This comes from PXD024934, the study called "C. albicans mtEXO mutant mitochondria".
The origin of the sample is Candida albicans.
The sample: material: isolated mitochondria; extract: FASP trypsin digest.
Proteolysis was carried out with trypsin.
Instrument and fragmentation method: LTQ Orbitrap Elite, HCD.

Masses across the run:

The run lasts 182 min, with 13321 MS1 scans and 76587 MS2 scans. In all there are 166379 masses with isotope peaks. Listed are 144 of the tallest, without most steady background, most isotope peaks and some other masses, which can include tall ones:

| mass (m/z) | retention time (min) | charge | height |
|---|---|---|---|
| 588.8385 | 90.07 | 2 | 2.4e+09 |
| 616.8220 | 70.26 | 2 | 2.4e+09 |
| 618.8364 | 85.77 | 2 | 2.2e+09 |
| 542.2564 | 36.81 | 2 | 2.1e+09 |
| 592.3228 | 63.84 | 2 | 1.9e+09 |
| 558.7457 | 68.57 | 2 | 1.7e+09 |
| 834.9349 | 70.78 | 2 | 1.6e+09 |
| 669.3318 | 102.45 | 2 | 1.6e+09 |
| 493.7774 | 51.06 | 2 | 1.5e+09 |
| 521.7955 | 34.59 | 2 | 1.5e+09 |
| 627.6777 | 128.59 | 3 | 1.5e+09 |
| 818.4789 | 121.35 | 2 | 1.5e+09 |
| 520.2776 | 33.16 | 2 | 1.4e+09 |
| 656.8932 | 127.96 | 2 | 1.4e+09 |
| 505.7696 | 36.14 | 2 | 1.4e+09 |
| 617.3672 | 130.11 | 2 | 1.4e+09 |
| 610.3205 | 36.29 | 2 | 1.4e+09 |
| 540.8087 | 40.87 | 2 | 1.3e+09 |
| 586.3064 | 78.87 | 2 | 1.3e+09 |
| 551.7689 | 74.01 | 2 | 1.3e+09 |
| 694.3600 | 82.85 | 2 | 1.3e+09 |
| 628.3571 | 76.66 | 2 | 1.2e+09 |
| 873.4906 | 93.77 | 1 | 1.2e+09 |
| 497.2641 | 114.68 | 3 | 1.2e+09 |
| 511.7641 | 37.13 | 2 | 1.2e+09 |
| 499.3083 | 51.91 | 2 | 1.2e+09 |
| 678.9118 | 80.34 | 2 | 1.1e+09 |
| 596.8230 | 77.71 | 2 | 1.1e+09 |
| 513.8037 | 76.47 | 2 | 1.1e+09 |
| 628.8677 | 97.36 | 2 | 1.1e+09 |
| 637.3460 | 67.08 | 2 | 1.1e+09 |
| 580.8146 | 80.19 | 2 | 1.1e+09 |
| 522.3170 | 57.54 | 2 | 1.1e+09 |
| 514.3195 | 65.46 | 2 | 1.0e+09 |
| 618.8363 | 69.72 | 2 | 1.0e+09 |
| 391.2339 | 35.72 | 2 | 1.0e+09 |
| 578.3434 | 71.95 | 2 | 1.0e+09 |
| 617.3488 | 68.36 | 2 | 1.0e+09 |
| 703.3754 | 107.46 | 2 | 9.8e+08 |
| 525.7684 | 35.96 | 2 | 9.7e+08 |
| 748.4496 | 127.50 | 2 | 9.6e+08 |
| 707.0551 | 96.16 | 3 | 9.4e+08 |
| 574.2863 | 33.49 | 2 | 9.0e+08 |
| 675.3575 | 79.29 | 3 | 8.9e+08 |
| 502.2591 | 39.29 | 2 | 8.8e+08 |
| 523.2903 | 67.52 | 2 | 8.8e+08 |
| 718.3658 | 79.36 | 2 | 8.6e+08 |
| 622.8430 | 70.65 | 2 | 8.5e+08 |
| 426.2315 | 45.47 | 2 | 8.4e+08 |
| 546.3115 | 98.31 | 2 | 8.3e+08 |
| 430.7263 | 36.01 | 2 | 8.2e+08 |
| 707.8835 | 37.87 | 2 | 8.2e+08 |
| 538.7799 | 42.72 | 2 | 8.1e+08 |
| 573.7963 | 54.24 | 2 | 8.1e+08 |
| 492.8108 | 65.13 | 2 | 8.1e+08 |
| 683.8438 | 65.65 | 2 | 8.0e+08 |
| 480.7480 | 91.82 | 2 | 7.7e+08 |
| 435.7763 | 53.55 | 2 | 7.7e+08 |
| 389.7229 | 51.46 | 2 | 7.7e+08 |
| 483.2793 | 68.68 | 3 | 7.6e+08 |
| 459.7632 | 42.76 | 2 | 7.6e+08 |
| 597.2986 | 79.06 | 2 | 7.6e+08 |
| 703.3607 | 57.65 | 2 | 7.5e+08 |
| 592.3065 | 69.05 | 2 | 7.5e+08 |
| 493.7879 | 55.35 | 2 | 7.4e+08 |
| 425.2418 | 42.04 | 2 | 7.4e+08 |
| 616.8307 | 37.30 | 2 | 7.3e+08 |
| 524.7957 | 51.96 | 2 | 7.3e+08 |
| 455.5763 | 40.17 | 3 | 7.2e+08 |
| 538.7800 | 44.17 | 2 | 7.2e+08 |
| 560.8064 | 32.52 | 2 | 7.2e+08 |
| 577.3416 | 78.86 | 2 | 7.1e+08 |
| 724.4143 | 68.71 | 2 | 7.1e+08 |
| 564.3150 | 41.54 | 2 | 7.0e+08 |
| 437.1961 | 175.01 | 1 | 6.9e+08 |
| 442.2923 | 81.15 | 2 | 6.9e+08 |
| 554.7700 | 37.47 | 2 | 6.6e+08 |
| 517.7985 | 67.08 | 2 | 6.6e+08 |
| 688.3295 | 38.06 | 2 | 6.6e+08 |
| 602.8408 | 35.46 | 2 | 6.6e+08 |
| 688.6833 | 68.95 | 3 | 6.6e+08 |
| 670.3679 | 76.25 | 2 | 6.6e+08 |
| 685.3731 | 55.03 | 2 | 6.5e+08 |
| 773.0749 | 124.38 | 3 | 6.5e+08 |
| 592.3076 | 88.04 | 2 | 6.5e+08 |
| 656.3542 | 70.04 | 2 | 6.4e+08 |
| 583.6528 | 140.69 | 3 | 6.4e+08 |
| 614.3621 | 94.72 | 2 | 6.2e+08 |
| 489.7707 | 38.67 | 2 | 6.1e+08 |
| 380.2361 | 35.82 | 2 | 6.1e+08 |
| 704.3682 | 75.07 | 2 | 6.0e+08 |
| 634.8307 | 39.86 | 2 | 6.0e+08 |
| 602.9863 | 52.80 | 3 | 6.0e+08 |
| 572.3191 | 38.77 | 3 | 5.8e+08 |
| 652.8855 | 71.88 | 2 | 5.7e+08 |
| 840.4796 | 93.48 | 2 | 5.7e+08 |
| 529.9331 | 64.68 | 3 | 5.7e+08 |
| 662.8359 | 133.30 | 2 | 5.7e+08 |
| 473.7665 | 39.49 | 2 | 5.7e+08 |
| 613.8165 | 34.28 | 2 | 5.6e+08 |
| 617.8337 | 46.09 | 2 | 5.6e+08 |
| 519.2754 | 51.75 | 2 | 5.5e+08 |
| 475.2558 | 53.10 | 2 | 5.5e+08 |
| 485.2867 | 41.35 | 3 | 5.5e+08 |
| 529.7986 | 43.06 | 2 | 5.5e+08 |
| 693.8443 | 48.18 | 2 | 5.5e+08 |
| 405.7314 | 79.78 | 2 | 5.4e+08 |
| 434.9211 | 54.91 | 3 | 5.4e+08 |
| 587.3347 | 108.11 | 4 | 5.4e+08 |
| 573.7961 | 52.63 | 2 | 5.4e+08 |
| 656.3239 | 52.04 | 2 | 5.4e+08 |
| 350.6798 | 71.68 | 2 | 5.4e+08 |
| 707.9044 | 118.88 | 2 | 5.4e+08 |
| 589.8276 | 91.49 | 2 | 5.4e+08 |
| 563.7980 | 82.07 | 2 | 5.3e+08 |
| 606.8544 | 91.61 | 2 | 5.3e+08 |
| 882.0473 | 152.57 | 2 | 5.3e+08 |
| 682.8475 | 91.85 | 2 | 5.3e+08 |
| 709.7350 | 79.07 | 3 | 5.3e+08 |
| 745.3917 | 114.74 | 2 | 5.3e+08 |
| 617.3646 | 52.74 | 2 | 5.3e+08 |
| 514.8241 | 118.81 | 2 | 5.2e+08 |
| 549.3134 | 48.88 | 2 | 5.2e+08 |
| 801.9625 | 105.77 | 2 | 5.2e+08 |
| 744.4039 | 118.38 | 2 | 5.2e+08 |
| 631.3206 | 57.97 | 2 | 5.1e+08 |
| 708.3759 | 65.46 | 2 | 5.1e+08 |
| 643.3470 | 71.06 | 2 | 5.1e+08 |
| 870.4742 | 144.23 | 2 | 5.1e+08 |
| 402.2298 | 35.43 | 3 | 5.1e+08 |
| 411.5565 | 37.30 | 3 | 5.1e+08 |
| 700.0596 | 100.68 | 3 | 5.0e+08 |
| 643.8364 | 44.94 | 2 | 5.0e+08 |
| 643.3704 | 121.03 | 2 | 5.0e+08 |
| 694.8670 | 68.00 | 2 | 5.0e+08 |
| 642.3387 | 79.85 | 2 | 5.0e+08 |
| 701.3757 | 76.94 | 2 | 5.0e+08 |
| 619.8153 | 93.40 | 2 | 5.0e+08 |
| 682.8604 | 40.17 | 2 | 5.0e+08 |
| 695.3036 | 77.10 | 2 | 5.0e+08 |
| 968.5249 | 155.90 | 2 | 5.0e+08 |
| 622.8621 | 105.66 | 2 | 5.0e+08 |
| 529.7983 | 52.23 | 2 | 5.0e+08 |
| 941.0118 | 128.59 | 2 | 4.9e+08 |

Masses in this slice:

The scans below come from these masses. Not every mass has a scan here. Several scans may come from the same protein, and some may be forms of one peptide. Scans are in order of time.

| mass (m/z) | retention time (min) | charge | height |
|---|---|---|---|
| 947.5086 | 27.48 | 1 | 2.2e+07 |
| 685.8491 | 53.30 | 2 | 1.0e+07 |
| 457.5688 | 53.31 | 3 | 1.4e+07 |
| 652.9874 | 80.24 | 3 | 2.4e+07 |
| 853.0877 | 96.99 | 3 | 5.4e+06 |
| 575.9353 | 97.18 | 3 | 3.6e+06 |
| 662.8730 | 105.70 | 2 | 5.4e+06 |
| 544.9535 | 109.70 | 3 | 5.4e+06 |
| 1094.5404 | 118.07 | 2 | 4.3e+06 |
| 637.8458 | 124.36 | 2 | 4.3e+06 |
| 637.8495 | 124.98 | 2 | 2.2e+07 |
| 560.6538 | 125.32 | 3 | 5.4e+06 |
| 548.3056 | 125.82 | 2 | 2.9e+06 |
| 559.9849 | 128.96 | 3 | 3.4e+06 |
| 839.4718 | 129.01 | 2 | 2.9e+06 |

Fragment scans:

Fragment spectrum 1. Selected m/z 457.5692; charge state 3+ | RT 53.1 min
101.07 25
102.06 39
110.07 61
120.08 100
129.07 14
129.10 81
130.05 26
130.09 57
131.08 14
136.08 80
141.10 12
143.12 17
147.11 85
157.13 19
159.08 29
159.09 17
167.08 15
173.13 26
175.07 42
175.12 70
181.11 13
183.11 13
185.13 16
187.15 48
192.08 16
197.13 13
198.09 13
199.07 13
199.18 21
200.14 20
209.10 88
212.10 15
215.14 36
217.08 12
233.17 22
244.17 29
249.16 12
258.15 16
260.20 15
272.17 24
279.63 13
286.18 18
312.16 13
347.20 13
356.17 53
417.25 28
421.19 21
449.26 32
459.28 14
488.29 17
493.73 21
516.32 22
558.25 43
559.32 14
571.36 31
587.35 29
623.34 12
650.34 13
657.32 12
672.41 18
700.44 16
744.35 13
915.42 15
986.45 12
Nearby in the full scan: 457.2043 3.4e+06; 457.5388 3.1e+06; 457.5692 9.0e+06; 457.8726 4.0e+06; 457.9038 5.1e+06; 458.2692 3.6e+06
Peptide call: TGLLAGNSVHMDR - confident
From: Rex2p (REX2, A0A1D8PGG3)
Annotation:
110.07 immonium H
131.08 a2
159.08 b2
175.12 y1
244.17 a3
279.63 y4 2+
421.19 y3
493.73 y9 2+
558.25 y4
657.32 y5
744.35 y6
915.42 y8
986.45 y9

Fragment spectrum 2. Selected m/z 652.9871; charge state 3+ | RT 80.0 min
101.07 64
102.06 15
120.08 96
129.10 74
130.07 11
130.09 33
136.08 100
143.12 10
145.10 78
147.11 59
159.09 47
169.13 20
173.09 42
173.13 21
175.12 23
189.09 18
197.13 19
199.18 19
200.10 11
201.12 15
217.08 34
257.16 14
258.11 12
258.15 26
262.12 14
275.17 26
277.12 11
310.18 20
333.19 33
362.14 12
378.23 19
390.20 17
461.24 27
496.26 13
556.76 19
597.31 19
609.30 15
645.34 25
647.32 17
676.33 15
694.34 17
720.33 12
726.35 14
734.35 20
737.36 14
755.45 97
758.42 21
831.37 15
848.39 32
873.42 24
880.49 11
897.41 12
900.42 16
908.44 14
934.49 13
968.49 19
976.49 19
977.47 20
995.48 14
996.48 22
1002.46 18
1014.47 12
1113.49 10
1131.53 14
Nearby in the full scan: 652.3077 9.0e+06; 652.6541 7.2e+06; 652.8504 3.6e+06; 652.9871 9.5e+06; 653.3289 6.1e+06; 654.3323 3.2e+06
Peptide call: not identified

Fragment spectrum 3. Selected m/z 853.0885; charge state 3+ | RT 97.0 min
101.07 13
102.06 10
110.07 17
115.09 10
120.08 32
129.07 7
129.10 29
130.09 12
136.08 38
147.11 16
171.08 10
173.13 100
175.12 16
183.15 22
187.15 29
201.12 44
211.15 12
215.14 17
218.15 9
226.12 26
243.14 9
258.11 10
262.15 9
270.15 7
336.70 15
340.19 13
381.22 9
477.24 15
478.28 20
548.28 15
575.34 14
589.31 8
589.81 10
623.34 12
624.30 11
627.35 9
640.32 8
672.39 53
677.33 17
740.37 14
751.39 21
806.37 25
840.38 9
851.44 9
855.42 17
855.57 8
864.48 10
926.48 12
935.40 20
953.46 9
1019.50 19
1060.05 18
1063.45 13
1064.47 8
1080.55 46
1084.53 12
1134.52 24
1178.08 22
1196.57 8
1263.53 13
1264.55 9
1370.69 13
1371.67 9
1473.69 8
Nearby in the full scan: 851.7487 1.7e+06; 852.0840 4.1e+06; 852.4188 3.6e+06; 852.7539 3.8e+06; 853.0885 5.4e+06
Peptide call: NIPNAPEDNRPLSERSDREYGK - doubtful; else TGLLAGN(+0.98)SVHMDRFFMMKEFPK - doubtful
Annotation, assuming the first:
102.06 immonium E
129.10 y1-H2O
130.09 y1-NH3
136.08 immonium Y
147.11 y1
589.31 b6-H2O
953.46 b17 2+

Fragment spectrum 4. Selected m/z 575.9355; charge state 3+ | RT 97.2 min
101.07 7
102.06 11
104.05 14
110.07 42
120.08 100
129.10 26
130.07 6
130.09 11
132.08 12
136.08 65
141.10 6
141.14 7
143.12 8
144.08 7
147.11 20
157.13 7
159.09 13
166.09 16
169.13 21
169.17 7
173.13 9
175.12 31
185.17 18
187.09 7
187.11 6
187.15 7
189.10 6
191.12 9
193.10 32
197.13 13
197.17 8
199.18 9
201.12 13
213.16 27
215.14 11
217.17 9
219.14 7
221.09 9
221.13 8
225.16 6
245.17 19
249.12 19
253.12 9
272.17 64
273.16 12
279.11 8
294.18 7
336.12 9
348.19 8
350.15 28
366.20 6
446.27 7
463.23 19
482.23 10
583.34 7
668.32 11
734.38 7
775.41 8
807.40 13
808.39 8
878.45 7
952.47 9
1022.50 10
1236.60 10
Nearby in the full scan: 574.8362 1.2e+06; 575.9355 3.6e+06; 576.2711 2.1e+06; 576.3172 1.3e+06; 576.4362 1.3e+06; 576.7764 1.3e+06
Peptide call: unknown

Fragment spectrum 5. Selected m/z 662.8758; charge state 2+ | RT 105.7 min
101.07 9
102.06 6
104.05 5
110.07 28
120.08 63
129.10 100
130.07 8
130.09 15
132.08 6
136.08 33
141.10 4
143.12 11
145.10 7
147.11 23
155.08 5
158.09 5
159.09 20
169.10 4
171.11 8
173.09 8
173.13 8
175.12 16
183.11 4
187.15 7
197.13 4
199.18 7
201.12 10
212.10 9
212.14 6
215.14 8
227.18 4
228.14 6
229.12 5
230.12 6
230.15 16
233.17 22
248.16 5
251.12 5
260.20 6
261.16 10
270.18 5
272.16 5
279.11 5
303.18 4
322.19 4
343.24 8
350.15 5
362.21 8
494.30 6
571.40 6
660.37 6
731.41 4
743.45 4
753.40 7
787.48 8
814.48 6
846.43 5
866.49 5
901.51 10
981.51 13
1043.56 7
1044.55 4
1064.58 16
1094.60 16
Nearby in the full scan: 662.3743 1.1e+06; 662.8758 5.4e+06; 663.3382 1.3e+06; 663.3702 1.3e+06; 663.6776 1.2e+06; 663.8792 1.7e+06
Peptide call: TKLDLMQSFLK at M+1 - confident
From: Rex2p (REX2, A0A1D8PGG3)
Annotation:
101.07 immonium Q
104.05 immonium M
120.08 immonium F
129.10 y1-H2O
130.09 y1-NH3
147.11 y1
212.14 b2-H2O
230.15 b2
260.20 y2
343.24 b3
494.30 y4
753.40 y6
866.49 y7
981.51 y8
1094.60 y9

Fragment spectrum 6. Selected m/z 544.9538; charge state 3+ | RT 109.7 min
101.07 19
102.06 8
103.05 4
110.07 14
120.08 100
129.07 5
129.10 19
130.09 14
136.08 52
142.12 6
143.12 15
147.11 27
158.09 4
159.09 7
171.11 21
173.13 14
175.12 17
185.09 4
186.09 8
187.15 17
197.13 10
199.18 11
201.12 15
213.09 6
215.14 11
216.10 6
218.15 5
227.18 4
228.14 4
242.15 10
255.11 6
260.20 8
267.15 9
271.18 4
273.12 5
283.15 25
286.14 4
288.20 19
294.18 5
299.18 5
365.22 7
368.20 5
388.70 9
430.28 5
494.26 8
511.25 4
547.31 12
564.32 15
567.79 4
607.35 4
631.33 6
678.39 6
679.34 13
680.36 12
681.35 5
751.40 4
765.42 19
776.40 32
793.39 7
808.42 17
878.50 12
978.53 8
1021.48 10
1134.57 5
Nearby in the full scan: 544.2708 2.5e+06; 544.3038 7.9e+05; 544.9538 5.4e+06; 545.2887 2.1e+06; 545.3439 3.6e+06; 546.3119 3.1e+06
Peptide call: LGQSLIDQFHEFAK - confident
From: N-alpha-acetyltransferase 40 (NAT4, A0A1D8PLA7)
Annotation:
101.07 immonium Q
102.06 immonium E
110.07 immonium H
120.08 immonium F
129.10 y1-H2O
130.09 y1-NH3
143.12 a2
147.11 y1
171.11 b2
201.12 y2-NH3
218.15 y2
255.11 internal GQS-H2O
271.18 a3
273.12 internal GQS
299.18 b3
365.22 y3
368.20 b4-H2O
494.26 y4
511.25 y8 2+
567.79 y9 2+
631.33 y5
1021.48 y8
1134.57 y9

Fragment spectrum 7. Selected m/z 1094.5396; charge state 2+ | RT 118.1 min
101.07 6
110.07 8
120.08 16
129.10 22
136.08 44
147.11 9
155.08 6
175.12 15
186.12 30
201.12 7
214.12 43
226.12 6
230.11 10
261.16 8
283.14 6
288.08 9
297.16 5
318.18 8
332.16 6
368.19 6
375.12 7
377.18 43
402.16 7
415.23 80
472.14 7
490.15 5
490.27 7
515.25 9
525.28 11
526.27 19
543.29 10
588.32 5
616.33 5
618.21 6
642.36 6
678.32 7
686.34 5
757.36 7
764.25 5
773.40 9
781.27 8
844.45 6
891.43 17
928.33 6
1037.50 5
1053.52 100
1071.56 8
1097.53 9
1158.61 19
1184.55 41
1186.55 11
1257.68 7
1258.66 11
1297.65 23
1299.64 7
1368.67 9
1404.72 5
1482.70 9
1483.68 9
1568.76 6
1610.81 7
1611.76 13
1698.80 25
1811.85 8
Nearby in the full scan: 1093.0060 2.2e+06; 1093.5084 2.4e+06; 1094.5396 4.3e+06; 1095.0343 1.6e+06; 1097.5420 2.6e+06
Peptide call: NVYISENALMPAQANSYFR - fairly confident
From: GPI-anchor transamidase subunit (CAALFM_C500040CA, A0A1D8PMT2)
Annotation:
101.07 immonium Q
120.08 immonium F
136.08 immonium Y
175.12 y1
186.12 a2
201.12 internal IS
214.12 b2
297.16 internal PAQ
368.19 internal PAQA
377.18 b3
402.16 internal SENA
490.27 b4
686.34 y5
757.36 y6
891.43 b8
1037.50 y18 2+
1053.52 y9
1184.55 y10
1297.65 y11
1368.67 y12
1482.70 y13
1611.76 y14
1698.80 y15
1811.85 y16

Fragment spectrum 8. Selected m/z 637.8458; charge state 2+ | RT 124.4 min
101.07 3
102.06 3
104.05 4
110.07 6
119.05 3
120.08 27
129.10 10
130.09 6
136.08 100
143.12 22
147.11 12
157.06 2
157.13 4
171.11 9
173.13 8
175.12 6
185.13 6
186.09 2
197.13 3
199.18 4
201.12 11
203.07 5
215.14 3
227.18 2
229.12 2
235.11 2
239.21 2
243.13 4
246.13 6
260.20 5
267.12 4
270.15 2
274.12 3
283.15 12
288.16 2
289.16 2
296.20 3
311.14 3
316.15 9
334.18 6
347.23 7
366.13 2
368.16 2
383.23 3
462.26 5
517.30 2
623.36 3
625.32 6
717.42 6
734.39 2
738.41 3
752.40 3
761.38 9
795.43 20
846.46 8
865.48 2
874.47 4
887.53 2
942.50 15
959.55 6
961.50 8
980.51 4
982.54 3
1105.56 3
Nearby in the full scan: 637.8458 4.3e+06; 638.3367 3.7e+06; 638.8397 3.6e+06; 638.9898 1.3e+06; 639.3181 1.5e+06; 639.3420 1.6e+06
Peptide call: SDILESIEQLK - confident
From: Rex2p (REX2, A0A1D8PGG3)
Annotation:
101.07 immonium Q
102.06 immonium E
129.10 y1-H2O
130.09 y1-NH3
147.11 y1
203.07 b2
260.20 y2
288.16 a3
316.15 b3
517.30 y4
717.42 y6
846.46 y7
959.55 y8

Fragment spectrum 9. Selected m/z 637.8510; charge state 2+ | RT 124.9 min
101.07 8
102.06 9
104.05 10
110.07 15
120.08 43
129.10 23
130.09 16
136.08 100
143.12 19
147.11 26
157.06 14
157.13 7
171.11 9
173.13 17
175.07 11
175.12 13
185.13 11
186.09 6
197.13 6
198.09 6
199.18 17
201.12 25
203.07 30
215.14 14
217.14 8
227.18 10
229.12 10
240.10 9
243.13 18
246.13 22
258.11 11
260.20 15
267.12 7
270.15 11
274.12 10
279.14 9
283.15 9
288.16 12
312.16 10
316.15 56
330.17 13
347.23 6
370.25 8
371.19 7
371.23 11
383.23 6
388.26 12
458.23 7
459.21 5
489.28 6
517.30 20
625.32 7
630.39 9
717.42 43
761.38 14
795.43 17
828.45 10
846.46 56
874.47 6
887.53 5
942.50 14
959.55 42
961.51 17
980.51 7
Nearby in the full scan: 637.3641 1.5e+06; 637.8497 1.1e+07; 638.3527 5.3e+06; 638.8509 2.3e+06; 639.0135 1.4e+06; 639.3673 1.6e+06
The same precursor as scan 8. The peaks in common include scan 8's b2, b3, y1, y2, y4, y6, y7 and y8.
Peptide call: SDILESIEQLK - confident
From: Rex2p (REX2, A0A1D8PGG3)
Annotation:
101.07 immonium Q
102.06 immonium E
129.10 y1-H2O
130.09 y1-NH3
147.11 y1
175.07 a2
203.07 b2
260.20 y2
288.16 a3
312.16 internal LES-H2O
316.15 b3
330.17 internal LES
370.25 y3-H2O
371.23 y3-NH3
388.26 y3
458.23 internal SIEQ
459.21 internal ESIE
517.30 y4
630.39 y5
717.42 y6
828.45 y7-H2O
846.46 y7
959.55 y8

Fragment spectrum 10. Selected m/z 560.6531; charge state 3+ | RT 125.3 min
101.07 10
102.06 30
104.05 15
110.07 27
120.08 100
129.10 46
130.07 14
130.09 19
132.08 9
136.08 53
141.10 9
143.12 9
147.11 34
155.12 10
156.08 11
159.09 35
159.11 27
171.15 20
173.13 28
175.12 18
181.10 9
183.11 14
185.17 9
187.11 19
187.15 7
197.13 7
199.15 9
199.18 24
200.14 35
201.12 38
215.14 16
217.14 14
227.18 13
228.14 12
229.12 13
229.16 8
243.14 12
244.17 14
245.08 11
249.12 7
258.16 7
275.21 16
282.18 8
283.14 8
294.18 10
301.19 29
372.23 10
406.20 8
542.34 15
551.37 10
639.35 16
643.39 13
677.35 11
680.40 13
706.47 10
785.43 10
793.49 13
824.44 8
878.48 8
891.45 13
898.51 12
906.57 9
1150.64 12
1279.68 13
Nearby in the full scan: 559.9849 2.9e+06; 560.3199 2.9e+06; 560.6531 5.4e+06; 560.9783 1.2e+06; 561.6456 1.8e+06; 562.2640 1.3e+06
Peptide call: LSVVEDELLEYIKK at M+2 - confident
From: Rex2p (REX2, A0A1D8PGG3)
Annotation:
102.06 immonium E
129.10 y1-H2O
130.09 y1-NH3
136.08 immonium Y
147.11 y1
173.13 a2
183.11 b2-H2O
201.12 b2
275.21 y2
282.18 b3-H2O
406.20 internal LEY
680.40 y5
793.49 y6
906.57 y7
1150.64 y9
1279.68 y10

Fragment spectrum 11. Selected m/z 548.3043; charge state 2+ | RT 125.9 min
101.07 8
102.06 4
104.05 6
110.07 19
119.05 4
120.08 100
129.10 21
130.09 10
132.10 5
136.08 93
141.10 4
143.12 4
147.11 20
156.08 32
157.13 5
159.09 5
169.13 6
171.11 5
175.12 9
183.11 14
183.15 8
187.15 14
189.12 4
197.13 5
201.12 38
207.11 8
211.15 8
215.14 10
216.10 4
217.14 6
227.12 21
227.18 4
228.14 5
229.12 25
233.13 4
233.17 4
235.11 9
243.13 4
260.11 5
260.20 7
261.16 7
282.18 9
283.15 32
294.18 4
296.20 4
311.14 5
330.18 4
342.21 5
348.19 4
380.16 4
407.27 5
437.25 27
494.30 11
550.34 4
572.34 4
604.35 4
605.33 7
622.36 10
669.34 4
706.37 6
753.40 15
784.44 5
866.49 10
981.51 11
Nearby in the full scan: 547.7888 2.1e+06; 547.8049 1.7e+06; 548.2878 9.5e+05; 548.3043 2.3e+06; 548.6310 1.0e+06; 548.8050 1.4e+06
Peptide call: LDLMQSFLK at M+1 - confident
From: Rex2p (REX2, A0A1D8PGG3)
Annotation:
101.07 immonium Q
104.05 immonium M
120.08 immonium F
129.10 y1-H2O
130.09 y1-NH3
147.11 y1
201.12 a2
229.12 b2
260.20 y2
330.18 internal SFL-H2O
342.21 b3
348.19 internal SFL
407.27 y3
494.30 y4
604.35 y5-H2O
605.33 y5-NH3
622.36 y5
753.40 y6
866.49 y7
981.51 y8

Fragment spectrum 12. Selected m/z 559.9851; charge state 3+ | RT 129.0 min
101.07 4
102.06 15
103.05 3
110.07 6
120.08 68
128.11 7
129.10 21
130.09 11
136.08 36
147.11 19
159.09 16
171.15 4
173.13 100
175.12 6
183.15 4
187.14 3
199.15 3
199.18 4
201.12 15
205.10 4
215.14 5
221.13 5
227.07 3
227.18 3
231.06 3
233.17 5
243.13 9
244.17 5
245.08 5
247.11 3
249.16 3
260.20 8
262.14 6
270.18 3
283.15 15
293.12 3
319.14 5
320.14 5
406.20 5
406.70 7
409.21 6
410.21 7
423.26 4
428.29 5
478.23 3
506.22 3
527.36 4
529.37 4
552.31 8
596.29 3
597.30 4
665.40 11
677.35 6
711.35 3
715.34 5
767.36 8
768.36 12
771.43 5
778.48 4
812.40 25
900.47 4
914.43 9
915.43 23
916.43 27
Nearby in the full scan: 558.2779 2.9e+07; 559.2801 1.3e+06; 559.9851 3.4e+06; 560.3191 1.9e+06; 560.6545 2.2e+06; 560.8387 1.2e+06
Peptide call: KLSVVEDELLEYIK - confident
From: Rex2p (REX2, A0A1D8PGG3)
Annotation:
102.06 immonium E
129.10 y1-H2O
130.09 y1-NH3
136.08 immonium Y
147.11 y1
260.20 y2
423.26 y3
428.29 b4
527.36 b5
552.31 y4
665.40 y5
771.43 b7
778.48 y6
900.47 b8

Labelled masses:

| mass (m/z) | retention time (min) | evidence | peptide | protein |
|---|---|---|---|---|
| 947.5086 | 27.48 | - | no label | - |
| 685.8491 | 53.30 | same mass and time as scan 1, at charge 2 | TGLLAGNSVHMDR | REX2 |
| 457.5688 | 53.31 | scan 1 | TGLLAGNSVHMDR | REX2 |
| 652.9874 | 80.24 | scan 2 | no label | - |
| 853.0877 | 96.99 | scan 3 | NIPNAPEDNRPLSERSDREYGK (only a guess) | - |
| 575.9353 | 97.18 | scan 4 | no label | - |
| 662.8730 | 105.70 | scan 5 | TKLDLMQSFLK at M+1 | REX2 |
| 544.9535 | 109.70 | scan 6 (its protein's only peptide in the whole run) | LGQSLIDQFHEFAK | NAT4 (rests on one peptide) |
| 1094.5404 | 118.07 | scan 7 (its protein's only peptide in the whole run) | NVYISENALMPAQANSYFR | GPI-anchor transamidase subunit (A0A1D8PMT2) (rests on one peptide) |
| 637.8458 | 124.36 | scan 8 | SDILESIEQLK | REX2 |
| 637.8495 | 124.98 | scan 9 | SDILESIEQLK | REX2 |
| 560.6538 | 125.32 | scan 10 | LSVVEDELLEYIKK at M+2 | REX2 |
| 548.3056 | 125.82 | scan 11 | LDLMQSFLK at M+1 | REX2 |
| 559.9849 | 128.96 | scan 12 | KLSVVEDELLEYIK | REX2 |
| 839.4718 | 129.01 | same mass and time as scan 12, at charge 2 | KLSVVEDELLEYIK | REX2 |

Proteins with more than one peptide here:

- Scans 1, 5, 8, 9, 10, 11 and 12: 6 peptides of Rex2p (REX2, A0A1D8PGG3). These scans cover residues 9-19, 105-119, 126-138 and 188-198 of its 237 residues.